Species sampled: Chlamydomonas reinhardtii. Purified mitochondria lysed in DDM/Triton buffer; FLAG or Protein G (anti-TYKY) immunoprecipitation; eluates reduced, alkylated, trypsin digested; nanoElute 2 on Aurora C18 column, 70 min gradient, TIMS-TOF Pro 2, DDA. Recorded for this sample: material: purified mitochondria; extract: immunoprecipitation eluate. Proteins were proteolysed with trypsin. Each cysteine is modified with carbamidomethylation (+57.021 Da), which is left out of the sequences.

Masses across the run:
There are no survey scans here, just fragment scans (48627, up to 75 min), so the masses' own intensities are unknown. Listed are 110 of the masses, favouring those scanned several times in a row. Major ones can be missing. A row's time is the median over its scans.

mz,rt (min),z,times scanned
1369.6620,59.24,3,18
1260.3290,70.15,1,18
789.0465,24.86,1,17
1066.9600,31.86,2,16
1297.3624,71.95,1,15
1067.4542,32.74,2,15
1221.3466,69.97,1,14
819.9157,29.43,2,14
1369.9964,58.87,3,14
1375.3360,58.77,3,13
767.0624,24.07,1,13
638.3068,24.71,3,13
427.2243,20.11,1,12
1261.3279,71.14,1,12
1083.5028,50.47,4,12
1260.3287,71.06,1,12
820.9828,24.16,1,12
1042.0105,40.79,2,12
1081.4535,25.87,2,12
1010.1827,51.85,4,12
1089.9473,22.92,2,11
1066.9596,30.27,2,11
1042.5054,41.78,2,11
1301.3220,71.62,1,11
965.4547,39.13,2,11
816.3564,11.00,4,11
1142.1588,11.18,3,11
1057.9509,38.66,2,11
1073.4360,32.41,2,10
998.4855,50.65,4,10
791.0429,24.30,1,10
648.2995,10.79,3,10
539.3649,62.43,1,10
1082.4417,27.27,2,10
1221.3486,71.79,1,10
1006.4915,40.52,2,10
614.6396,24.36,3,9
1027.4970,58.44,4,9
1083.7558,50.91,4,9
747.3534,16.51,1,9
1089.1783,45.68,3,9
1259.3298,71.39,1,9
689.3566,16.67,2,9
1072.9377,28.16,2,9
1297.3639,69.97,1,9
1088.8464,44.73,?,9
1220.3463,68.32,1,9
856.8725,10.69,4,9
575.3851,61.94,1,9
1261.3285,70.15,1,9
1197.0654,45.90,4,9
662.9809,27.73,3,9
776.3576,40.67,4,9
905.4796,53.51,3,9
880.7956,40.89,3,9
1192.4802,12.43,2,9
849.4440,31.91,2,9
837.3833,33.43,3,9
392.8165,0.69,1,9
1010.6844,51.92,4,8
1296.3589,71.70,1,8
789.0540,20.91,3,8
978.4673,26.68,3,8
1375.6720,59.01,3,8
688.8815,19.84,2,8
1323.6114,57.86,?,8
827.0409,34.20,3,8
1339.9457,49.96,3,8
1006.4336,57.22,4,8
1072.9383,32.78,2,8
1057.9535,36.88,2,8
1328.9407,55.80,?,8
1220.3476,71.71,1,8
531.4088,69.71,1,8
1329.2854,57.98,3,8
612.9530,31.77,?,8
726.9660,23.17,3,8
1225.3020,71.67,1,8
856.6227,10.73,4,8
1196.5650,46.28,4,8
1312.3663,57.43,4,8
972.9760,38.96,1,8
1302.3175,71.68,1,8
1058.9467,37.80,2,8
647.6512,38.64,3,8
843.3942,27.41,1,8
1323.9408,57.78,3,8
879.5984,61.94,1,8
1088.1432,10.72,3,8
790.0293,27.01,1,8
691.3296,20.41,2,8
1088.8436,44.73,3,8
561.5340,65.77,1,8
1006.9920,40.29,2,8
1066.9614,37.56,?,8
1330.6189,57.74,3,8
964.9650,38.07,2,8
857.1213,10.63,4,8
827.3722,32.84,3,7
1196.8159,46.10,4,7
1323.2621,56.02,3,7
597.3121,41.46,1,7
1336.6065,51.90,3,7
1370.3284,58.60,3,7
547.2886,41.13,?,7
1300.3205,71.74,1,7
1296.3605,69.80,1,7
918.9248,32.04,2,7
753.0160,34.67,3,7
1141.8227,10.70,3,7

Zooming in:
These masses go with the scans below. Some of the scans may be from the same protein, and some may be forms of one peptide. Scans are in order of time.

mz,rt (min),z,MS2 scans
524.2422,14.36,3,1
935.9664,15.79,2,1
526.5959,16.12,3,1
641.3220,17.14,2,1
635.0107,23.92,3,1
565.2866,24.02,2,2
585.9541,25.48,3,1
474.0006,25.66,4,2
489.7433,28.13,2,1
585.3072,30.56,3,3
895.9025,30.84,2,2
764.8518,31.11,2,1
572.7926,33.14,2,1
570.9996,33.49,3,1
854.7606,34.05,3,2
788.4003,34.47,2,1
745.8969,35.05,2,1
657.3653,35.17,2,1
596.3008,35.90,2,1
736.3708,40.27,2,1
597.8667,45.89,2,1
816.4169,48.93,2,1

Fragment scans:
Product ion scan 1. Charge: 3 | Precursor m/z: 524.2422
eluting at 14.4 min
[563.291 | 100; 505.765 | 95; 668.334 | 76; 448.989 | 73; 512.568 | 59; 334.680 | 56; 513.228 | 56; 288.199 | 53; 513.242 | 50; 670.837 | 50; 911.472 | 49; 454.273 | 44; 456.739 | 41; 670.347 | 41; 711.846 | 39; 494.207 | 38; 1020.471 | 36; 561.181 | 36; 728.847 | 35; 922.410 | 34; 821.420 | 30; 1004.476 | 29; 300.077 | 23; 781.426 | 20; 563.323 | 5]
Top hit: not identified

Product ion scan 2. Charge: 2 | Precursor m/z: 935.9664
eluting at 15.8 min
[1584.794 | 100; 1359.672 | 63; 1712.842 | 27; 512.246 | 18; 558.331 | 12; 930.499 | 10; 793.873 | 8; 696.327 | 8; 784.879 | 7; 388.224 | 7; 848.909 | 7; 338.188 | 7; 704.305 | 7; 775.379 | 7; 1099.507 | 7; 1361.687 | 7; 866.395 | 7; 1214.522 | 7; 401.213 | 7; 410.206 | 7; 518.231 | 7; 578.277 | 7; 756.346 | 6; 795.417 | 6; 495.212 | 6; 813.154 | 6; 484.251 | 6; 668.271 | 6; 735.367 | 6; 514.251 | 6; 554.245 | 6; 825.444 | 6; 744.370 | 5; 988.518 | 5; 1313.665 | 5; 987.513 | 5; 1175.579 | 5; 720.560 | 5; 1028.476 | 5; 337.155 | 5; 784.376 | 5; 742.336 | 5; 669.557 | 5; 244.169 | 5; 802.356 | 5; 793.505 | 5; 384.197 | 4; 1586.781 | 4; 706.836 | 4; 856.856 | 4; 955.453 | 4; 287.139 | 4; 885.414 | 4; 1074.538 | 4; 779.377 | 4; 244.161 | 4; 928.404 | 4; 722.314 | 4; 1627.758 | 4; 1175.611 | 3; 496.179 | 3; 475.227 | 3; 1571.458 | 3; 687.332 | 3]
Top hit: SAQPQPSTSGSADVAVGSPK, very strong, 99%
From: Large ribosomal subunit protein bL12 C-terminal domain-containing protein (CHLRE_06g293700v5, A8JFK9)
Peaks accounted for:
ion	m/z
y2	244.169
b3	287.139
y4	388.224
int. PQPS	410.206
a5	484.251
b5-NH3	495.212
b5	512.246
y6	558.331
b7	696.327
y16-H2O++	735.367
y16++	744.370
b8-H2O	779.377
y17-NH3++	784.376
y17-NH3++ 13C	784.879
y9-H2O	825.444
b9-H2O	866.395
y10	930.499
y11	987.513
y11 13C	988.518
b11	1028.476
y12	1074.538
b12	1099.507
y13	1175.579
b13	1214.522
y15	1359.672
y17	1584.794
b18	1627.758
y18	1712.842

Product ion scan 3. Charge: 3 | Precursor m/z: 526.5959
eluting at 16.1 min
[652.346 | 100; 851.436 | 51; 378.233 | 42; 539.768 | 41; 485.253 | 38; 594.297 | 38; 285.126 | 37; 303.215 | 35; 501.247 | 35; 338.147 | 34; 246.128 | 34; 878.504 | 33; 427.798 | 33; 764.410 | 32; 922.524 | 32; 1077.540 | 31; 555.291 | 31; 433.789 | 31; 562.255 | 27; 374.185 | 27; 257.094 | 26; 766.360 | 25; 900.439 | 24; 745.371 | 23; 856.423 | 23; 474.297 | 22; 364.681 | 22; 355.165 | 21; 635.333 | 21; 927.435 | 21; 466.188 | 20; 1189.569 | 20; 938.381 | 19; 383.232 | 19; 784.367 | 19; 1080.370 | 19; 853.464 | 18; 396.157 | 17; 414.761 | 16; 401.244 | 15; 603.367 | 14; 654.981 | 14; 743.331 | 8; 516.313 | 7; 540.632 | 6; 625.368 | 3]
Top hit: LCVQPEGAAPAAEHK, strong, 90%
From: Iron transporter Ftr1 (FTR1, Q8LL16)
Peaks accounted for:
ion	m/z
a2	246.128
int. AEH	338.147
int. QPE	355.165
b4	501.247
y5	555.291
y12-H2O++	594.297
y6	652.346
b7-H2O	766.360
b7	784.367
y9	851.436
y11	1077.540

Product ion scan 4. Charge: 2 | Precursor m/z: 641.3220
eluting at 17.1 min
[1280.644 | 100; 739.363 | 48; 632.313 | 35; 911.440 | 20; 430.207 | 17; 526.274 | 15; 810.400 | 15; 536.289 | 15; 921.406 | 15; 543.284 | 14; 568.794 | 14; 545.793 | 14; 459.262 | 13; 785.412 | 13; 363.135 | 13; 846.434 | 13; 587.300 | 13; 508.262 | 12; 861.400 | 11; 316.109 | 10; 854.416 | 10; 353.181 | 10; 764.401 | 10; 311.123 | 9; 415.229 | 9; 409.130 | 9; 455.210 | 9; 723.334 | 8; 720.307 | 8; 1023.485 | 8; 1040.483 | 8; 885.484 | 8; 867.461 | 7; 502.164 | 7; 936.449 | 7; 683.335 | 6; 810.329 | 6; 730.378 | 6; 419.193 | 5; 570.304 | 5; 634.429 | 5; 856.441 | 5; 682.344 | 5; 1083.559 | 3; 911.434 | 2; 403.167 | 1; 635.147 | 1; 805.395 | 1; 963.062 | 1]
Top hit: QLETAGGKVSYE, very strong, 99%
From: Large ribosomal subunit protein bL12 C-terminal domain-containing protein (CHLRE_06g293700v5, A8JFK9)
Peaks accounted for:
ion	m/z
y2	311.123
b3-H2O	353.181
b4-NH3	455.210
b5	543.284
parent-H2O++	632.313
y6	682.344
y7	739.363
b8	785.412
y8	810.400
b9-NH3	867.461
y9	911.440
y10	1040.483

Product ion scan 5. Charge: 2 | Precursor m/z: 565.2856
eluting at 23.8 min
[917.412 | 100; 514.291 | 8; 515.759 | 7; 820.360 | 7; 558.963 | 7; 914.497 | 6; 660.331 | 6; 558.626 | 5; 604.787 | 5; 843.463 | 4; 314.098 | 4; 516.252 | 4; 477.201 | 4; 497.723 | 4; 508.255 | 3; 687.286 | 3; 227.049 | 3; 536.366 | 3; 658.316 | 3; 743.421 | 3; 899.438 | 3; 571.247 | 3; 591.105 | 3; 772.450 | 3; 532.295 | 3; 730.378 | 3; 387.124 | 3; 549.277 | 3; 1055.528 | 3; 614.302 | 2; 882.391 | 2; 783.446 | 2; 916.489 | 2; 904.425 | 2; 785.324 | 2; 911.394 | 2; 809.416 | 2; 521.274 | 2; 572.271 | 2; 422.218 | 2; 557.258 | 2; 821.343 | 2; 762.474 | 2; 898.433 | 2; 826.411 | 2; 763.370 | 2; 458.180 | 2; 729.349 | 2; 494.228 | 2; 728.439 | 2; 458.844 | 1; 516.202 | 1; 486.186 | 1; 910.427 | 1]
Top hit: VLPCEALDGR, moderate, 75%; something unlisted, very weak, 25%
From: Uncharacterized protein (CHLRE_01g010150v5, A0A2K3E5D1), if the peptide is right
Peaks accounted for:
ion	m/z
y6	660.331
y7	820.360
b8	898.433
y8	917.412

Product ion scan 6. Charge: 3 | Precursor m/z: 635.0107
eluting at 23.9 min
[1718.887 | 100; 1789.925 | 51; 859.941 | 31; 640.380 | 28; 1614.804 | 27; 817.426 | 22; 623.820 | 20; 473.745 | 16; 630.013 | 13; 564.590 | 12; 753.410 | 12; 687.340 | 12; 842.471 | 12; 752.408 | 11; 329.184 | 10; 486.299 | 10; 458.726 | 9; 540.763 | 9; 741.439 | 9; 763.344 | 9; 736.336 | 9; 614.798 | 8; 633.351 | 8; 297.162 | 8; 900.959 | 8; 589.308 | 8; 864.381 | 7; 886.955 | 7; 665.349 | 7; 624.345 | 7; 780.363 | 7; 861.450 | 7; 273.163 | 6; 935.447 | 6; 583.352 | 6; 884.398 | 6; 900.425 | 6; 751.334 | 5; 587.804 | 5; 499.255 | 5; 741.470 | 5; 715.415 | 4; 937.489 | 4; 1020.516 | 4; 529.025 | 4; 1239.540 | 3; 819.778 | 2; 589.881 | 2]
Top hit: IASQLQAHDPTTGPLTPR, strong, 90%
From: Uncharacterized protein (CHLRE_03g145867v5, A0A2K3DVD3)
Peaks accounted for:
ion	m/z
int. SQL	329.184
b9-H2O++	473.745
y4	486.299
y5	583.352
y11-NH3++	587.804
b6-NH3	624.345
y6	640.380
y13-NH3++	687.340
y7	741.439
y14++	752.408
y8	842.471
y16++	859.941
y17-NH3++	886.955
b16-NH3	1614.804
y16	1718.887
y17	1789.925

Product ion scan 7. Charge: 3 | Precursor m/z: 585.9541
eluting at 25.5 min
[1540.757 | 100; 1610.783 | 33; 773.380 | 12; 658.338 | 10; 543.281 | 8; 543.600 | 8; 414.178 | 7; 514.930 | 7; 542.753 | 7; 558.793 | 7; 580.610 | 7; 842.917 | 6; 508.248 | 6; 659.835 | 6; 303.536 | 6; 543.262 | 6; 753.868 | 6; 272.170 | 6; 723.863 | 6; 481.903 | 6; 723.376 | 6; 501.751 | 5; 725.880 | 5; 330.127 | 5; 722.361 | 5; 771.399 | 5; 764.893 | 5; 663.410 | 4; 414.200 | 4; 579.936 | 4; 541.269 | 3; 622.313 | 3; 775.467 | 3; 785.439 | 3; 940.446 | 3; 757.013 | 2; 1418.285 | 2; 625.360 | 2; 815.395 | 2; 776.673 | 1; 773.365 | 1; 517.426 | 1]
Top hit: AGSPEAELLDACRNPR, strong, 90%
From: coproporphyrinogen oxidase (Cpx1, Q9S7V1)
Peaks accounted for:
ion	m/z
y2	272.170
int. EAE	330.127
y10++	622.313
y12++	722.361
y6	773.380
y15++	842.917
y13	1540.757
y14-NH3	1610.783

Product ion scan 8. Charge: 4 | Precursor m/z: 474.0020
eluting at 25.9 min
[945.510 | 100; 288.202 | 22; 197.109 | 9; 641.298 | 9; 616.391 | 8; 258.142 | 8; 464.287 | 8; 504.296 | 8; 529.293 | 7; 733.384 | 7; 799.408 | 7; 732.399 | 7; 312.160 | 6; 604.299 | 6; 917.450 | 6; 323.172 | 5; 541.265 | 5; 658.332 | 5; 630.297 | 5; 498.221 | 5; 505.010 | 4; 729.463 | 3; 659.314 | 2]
Top hit: not identified

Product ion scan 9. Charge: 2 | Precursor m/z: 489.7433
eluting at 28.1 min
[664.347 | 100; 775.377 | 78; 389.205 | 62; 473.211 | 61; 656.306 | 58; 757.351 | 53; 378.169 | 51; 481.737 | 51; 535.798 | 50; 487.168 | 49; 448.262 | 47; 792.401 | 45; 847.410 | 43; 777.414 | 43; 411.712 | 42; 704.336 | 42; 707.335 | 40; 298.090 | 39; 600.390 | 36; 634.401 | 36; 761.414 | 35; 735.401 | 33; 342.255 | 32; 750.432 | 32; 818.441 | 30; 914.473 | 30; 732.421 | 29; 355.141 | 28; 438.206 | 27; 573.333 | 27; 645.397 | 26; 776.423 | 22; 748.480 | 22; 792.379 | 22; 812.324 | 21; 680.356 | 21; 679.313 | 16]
Top hit: no peptide assigned

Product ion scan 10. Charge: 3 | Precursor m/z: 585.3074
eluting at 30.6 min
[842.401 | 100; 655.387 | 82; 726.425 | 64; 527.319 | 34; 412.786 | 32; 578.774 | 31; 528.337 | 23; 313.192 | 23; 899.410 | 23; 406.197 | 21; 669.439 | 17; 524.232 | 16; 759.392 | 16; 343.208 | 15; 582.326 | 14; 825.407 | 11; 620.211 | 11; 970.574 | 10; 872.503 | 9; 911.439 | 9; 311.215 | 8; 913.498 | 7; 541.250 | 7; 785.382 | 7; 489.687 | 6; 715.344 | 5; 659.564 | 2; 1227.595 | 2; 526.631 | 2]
Top hit: RVEAEEAGWAGALAAPR, strong, 90%
From: Uncharacterized protein (CHLRE_03g145867v5, A0A2K3DVD3)
Peaks accounted for:
ion	m/z
y3	343.208
b10-H2O++	541.250
b11++	578.774
y7	655.387
y8	726.425
b7	785.382
b8	842.401
b12	1227.595

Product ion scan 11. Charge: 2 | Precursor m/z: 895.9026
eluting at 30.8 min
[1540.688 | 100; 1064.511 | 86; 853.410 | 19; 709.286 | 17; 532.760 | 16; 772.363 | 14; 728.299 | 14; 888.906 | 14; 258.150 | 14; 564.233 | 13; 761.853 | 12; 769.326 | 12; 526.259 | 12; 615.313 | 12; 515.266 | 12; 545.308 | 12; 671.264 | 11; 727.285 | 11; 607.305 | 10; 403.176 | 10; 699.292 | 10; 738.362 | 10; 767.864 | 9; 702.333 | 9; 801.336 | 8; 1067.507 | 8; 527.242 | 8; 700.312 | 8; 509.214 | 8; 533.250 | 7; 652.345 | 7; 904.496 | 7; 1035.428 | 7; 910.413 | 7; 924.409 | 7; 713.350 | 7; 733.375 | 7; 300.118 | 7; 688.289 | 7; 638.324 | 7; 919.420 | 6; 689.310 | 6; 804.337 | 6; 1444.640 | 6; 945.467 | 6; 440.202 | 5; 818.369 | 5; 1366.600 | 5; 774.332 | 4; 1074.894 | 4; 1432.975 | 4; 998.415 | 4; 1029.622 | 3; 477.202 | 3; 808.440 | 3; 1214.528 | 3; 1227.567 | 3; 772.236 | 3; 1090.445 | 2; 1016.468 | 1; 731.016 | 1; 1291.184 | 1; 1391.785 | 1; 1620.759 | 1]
Top hit: YSPDTYPNPMVDTYK, strong, 90%
From: RING-type domain-containing protein (CHLRE_10g453350v5, A0A2K3DBC3)
Peaks accounted for:
ion	m/z
int. SPD	300.118
y4	526.259
y9++	532.760
b5	564.233
y5-H2O	607.305
int. PDTYPN	688.289
a6	699.292
b6-H2O	709.286
b6	727.285
y6-H2O	738.362
y13-H2O++	761.853
y7	853.410
b9	1035.428
y9	1064.511
y10	1227.567
y13	1540.688

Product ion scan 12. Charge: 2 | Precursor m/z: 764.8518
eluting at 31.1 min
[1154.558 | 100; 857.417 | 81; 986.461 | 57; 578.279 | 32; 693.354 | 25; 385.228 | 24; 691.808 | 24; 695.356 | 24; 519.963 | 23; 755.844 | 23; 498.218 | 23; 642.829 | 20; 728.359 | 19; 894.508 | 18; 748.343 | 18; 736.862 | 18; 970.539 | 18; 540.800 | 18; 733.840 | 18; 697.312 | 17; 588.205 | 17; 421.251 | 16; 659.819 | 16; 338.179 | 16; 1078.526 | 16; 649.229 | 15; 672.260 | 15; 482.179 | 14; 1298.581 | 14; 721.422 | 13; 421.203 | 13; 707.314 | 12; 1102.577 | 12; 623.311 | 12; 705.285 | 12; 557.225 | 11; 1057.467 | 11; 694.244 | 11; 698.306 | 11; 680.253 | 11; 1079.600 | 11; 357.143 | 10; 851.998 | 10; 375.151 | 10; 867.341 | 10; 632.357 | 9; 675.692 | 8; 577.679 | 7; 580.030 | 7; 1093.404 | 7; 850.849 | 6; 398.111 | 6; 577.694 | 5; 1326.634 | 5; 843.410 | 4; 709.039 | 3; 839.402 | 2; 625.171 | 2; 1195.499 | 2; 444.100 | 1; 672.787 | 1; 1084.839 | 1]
Top hit: TTGDPAEYAETFAR, strong, 90%
From: RING-type domain-containing protein (CHLRE_10g453350v5, A0A2K3DBC3)
Peaks accounted for:
ion	m/z
b4-H2O	357.143
b4	375.151
y5	623.311
parent-H2O++	755.844
y7-H2O	839.402
y7	857.417
y8	986.461
y10	1154.558

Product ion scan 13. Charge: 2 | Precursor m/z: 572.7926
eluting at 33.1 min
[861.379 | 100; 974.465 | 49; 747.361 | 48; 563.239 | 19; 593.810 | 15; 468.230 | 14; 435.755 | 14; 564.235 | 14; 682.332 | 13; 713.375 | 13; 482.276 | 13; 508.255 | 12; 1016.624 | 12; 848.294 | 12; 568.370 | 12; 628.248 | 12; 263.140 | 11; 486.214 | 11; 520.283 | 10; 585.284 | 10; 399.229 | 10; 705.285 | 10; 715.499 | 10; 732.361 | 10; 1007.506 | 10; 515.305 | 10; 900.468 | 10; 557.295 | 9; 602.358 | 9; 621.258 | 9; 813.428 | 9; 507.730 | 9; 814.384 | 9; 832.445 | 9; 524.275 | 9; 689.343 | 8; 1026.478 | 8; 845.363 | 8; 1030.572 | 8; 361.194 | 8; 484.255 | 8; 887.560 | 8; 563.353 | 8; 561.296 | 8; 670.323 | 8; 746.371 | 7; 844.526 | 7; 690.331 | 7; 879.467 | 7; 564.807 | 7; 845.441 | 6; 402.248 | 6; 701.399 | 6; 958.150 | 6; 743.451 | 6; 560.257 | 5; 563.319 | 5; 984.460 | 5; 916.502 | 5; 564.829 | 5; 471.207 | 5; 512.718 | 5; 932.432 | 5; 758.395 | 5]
Top hit: GLLDGEQAWR, moderate, 80%; something unlisted, very weak, 20%
From: Uncharacterized protein (CHLRE_01g010150v5, A0A2K3E5D1), if the peptide is right
Peaks accounted for:
ion	m/z
y2	361.194
b4	399.229
a6	557.295
b6	585.284
y5	689.343
y6	746.371
y7	861.379
y8	974.465

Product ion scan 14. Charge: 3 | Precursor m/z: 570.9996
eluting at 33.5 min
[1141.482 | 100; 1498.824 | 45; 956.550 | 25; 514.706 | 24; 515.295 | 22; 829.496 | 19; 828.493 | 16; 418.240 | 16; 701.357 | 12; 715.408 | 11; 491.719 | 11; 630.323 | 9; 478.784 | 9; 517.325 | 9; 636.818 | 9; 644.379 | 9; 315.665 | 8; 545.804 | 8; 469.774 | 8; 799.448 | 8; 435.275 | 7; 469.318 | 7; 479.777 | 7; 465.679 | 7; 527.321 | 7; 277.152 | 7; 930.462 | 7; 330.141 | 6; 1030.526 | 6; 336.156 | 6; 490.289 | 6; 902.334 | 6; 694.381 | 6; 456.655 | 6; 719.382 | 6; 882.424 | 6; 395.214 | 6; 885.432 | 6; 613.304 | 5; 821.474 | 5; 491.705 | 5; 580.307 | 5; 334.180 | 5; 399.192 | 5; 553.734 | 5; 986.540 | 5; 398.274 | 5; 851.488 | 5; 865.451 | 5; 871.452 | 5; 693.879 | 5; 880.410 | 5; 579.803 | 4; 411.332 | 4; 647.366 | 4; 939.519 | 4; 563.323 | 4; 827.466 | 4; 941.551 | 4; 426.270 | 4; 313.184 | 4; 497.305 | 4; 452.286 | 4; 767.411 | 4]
Top hit: LVLLNKTDLADPAATR, very strong, 99%
From: Uncharacterized protein (CHLRE_01g010150v5, A0A2K3E5D1)
Peaks accounted for:
ion	m/z
y6++	315.665
y4	418.240
b9-NH3++	497.305
y5	515.295
y11++	579.803
y11++ 13C	580.307
y6-NH3	613.304
y6	630.323
b12++	647.366
y7	701.357
y15++	799.448
y10	1030.526
y14	1498.824

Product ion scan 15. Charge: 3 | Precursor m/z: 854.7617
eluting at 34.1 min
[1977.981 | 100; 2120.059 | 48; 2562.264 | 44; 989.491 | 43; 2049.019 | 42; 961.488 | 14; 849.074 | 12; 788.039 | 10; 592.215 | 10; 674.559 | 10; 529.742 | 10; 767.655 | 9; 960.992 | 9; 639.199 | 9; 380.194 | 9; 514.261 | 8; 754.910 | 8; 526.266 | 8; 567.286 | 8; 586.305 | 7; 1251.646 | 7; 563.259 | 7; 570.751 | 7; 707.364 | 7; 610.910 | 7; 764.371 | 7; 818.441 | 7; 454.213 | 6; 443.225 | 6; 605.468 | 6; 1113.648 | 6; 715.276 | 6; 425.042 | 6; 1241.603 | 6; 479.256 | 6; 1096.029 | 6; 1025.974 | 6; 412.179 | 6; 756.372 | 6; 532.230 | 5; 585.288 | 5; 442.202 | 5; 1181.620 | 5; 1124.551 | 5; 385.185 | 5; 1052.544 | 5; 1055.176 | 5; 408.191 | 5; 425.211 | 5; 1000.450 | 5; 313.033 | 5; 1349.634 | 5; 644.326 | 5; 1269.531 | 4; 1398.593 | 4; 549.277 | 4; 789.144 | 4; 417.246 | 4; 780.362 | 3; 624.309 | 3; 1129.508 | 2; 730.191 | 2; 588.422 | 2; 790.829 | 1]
Top hit: SLGGGAAAGGGGDAGLAAAQHDAVAAAELR, strong, 90%
From: Uncharacterized protein (CHLRE_03g145867v5, A0A2K3DVD3)
Peaks accounted for:
ion	m/z
y3	417.246
b6-H2O	425.211
b6	443.225
b7	514.261
b8-H2O	567.286
b8	585.288
b9-H2O	624.309
b11	756.372
parent-NH3+++	849.074
y21++	960.992
y21++ 13C	961.488
y22++	989.491
y10	1052.544
y25++	1096.029
y26++	1124.551
b28-NH3++	1129.508
y12	1251.646
y22	1977.981
y23	2049.019
y24	2120.059
parent	2562.264

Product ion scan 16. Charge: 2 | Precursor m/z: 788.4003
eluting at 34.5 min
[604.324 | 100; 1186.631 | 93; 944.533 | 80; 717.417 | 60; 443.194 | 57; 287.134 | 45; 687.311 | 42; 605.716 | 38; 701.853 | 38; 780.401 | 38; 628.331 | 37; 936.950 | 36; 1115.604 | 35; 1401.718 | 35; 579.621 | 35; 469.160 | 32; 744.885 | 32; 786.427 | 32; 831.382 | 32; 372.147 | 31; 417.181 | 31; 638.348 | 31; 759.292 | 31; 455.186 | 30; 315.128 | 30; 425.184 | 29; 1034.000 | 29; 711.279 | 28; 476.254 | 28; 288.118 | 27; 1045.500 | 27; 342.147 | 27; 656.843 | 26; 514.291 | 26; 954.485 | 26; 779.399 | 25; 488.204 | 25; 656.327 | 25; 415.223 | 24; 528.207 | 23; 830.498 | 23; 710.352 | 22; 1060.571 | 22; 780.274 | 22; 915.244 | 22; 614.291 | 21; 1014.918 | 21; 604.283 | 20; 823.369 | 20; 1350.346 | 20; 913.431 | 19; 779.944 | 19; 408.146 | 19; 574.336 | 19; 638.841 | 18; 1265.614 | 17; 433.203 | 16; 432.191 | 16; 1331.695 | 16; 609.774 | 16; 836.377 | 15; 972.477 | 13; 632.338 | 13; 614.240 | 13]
Top hit: SSAGSAGGGNLLGAGPFR, very strong, 99%
From: Uncharacterized protein (CHLRE_01g010150v5, A0A2K3E5D1)
Peaks accounted for:
ion	m/z
int. AGSA	287.134
b5-H2O	372.147
b6-H2O	443.194
y4	476.254
y6	604.324
y14-H2O++	628.331
y15-H2O++	656.843
y7	717.417
y17++	744.885
parent-H2O++	779.399
y8	830.498
y9	944.533
b12	972.477
y12	1115.604
y13	1186.631
y16	1401.718

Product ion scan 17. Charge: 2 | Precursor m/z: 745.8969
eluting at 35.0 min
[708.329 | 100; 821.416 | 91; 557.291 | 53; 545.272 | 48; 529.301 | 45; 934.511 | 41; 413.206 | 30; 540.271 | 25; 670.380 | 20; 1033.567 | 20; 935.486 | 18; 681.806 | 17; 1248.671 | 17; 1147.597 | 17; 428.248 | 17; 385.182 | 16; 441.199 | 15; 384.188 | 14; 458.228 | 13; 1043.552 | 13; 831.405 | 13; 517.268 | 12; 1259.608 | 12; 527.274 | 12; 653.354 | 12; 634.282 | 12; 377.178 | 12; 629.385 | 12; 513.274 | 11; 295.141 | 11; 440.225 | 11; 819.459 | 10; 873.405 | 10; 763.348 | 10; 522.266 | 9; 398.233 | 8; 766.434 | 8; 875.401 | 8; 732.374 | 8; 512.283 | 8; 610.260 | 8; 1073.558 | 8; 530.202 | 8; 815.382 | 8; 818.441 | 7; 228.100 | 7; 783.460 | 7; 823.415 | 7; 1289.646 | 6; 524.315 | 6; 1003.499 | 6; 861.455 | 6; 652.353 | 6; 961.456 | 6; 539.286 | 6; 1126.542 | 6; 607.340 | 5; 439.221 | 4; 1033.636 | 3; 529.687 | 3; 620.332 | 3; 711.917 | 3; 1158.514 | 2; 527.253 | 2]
Top hit: EITNVILYGSPER, very strong, 99%
From: Uncharacterized protein (CHLRE_03g145867v5, A0A2K3DVD3)
Peaks accounted for:
ion	m/z
y3-NH3	384.188
int. ITNV	428.248
b4-NH3	441.199
b4	458.228
y5-H2O	527.253
a5	529.301
b5-H2O	539.286
b5-NH3	540.271
y5	545.272
b5	557.291
b6-NH3	653.354
b6	670.380
y6	708.329
b7-NH3	766.434
b7	783.460
y7	821.416
y8	934.511
y9	1033.567
b10-NH3	1073.558
y10	1147.597
y11	1248.671

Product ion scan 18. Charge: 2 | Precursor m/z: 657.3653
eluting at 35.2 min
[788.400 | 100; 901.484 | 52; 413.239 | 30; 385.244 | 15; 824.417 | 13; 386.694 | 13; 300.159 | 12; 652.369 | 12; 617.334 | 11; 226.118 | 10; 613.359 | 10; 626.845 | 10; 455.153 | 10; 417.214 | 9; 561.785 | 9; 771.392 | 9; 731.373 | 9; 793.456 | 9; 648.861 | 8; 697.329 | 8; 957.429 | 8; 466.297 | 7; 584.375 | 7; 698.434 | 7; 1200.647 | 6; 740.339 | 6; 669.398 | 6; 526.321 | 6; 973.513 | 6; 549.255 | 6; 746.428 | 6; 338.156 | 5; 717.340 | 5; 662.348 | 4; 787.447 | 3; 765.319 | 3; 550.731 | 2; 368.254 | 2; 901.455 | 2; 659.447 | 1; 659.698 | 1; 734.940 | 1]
Top hit: LGELLGNLSNAGR, very strong, 99%
From: Uncharacterized protein (CHLRE_03g145867v5, A0A2K3DVD3)
Peaks accounted for:
ion	m/z
b3	300.159
a4	385.244
b4	413.239
y4	417.214
b5	526.321
y6	617.334
parent-NH3++	648.861
y7	731.373
y8	788.400
b8-NH3	793.456
y9	901.484
y12	1200.647

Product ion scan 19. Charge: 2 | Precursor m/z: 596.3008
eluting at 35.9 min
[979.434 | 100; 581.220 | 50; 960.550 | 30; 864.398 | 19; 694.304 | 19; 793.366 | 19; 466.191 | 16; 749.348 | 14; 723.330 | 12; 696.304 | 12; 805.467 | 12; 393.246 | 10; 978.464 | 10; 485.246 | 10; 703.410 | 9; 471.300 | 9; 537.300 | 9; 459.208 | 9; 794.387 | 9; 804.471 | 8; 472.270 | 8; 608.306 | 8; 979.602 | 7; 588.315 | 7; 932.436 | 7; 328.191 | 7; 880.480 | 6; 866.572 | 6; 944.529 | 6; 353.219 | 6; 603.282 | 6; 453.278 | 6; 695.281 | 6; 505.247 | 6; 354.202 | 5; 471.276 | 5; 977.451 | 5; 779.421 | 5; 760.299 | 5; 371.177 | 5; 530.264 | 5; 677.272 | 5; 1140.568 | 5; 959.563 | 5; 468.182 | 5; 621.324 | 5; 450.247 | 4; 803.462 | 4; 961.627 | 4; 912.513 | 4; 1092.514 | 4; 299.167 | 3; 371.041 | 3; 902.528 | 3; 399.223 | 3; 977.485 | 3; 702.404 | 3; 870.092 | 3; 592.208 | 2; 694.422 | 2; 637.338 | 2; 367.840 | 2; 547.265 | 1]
Top hit: VLDAVLDCMR, very strong, 99%
From: Uncharacterized protein (CHLRE_01g010150v5, A0A2K3E5D1)
Peaks accounted for:
ion	m/z
b3	328.191
b4	399.223
y3	466.191
y4	581.220
y5-NH3	677.272
y5	694.304
y6	793.366
y7	864.398
y8	979.434
y9	1092.514

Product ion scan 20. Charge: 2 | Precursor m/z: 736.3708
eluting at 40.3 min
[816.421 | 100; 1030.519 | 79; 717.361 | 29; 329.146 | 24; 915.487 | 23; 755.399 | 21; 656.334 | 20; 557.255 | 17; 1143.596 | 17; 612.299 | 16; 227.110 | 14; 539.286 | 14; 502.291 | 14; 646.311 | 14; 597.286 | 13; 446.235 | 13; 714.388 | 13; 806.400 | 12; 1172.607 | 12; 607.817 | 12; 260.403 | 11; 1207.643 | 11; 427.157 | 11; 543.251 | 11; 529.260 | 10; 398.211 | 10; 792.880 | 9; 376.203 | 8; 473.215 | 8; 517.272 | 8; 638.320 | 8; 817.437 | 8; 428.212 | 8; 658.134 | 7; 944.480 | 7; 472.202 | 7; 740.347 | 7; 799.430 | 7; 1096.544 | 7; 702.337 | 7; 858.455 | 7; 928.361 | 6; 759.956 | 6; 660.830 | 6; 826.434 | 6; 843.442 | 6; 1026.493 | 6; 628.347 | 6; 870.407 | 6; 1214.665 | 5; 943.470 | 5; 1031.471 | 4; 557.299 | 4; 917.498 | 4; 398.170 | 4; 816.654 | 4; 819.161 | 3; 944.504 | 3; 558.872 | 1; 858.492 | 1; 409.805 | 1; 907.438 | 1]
Top hit: DAAALDVVAEAAEAR, very strong, 99%
From: Uncharacterized protein (CHLRE_03g145867v5, A0A2K3DVD3)
Peaks accounted for:
ion	m/z
b4	329.146
y4	446.235
y5	517.272
a6	529.260
b6	557.255
y12++	607.817
b7-H2O	638.320
y6	646.311
b7	656.334
y7	717.361
b8	755.399
y8	816.421
b9	826.434
y9	915.487
b11	1026.493
y10	1030.519
y11	1143.596

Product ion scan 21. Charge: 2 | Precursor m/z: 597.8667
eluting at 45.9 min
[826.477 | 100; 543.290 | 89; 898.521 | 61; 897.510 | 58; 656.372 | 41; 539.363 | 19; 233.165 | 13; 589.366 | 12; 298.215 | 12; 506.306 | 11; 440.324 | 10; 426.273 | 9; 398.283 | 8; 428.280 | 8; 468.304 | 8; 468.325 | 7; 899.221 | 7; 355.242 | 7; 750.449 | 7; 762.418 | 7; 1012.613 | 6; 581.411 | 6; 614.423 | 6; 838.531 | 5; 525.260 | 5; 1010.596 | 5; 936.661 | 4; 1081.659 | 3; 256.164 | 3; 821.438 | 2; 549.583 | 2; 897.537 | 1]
Top hit: LAIAGLLPVDGR, very strong, 99%
From: Uncharacterized protein (CHLRE_01g010150v5, A0A2K3E5D1)
Peaks accounted for:
ion	m/z
int. AIA	256.164
b3	298.215
b5	426.273
b6	539.363
y5	543.290
y6	656.372
y8	826.477
y9	897.510
y9 13C	898.521
y10	1010.596

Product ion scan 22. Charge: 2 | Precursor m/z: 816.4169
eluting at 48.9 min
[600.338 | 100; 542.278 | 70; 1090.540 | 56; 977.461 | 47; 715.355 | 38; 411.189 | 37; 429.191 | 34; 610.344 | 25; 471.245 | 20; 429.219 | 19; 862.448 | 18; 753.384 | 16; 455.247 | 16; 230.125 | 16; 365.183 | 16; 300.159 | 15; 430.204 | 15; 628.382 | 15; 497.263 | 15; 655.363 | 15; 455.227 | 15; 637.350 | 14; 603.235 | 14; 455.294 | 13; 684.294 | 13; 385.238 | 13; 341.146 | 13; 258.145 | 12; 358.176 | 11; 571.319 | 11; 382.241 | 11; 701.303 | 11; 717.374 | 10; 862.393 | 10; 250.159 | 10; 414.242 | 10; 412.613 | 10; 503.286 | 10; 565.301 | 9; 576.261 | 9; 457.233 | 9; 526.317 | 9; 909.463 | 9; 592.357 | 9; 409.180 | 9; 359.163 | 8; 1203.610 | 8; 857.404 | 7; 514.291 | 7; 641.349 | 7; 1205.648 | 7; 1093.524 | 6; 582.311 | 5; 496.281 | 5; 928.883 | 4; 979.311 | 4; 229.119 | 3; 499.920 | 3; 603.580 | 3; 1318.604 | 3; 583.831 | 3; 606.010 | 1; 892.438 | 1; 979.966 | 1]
Top hit: EALDLLDFDPQVEK, strong, 90%
From: Glutamate dehydrogenase (gdh, Q7XXT3)
Peaks accounted for:
ion	m/z
int. LD	229.119
y2-H2O	258.145
int. DPQ	341.146
b4-H2O	411.189
b4	429.191
y4	503.286
b5	542.278
y5	600.338
b6-H2O	637.350
b6	655.363
y6	715.355
y8	977.461
y9	1090.540
y10	1203.610

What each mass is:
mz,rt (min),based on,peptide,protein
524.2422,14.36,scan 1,no label,-
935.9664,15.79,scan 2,SAQPQPSTSGSADVAVGSPK,Large ribosomal subunit protein bL12 C-terminal domain-containing protein (A8JFK9)
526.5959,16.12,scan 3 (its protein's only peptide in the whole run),LCVQPEGAAPAAEHK,FTR1 (rests on one peptide)
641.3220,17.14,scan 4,QLETAGGKVSYE,Large ribosomal subunit protein bL12 C-terminal domain-containing protein (A8JFK9)
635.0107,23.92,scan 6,IASQLQAHDPTTGPLTPR,Uncharacterized protein (A0A2K3DVD3)
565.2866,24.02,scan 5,VLPCEALDGR (uncertain),"Uncharacterized protein (A0A2K3E5D1), if the peptide is right"
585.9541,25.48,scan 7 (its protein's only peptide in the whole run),AGSPEAELLDACRNPR,Cpx1 (rests on one peptide)
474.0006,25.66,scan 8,no label,-
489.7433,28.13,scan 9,no label,-
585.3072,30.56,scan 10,RVEAEEAGWAGALAAPR,Uncharacterized protein (A0A2K3DVD3)
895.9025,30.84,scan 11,YSPDTYPNPMVDTYK,RING-type domain-containing protein (A0A2K3DBC3)
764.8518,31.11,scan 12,TTGDPAEYAETFAR,RING-type domain-containing protein (A0A2K3DBC3)
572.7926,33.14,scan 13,GLLDGEQAWR (uncertain),"Uncharacterized protein (A0A2K3E5D1), if the peptide is right"
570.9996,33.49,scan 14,LVLLNKTDLADPAATR,Uncharacterized protein (A0A2K3E5D1)
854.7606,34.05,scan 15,SLGGGAAAGGGGDAGLAAAQHDAVAAAELR,Uncharacterized protein (A0A2K3DVD3)
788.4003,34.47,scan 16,SSAGSAGGGNLLGAGPFR,Uncharacterized protein (A0A2K3E5D1)
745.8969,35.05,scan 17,EITNVILYGSPER,Uncharacterized protein (A0A2K3DVD3)
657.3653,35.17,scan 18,LGELLGNLSNAGR,Uncharacterized protein (A0A2K3DVD3)
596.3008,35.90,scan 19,VLDAVLDCMR,Uncharacterized protein (A0A2K3E5D1)
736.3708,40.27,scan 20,DAAALDVVAEAAEAR,Uncharacterized protein (A0A2K3DVD3)
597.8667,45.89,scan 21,LAIAGLLPVDGR,Uncharacterized protein (A0A2K3E5D1)
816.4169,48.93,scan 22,EALDLLDFDPQVEK,gdh

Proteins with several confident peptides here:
- Scans 2 and 4: 2 peptides of Large ribosomal subunit protein bL12 C-terminal domain-containing protein (CHLRE_06g293700v5, A8JFK9). These scans cover residues 36-55 and 181-192 of its 192 residues.
- Scans 6, 10, 15, 17, 18 and 20: 6 peptides of Uncharacterized protein (CHLRE_03g145867v5, A0A2K3DVD3). These scans cover residues 320-352, 606-622, 720-732, 751-780 and 843-855 of its 876 residues.
- Scans 11 and 12: 2 peptides of RING-type domain-containing protein (CHLRE_10g453350v5, A0A2K3DBC3). These scans cover residues 17-31 and 95-108 of its 715 residues.
- Scans 14, 16, 19 and 21: 4 peptides of Uncharacterized protein (CHLRE_01g010150v5, A0A2K3E5D1). These scans cover residues 45-60, 88-97, 341-352 and 494-511 of its 704 residues. Scans 5 and 13 may belong here too.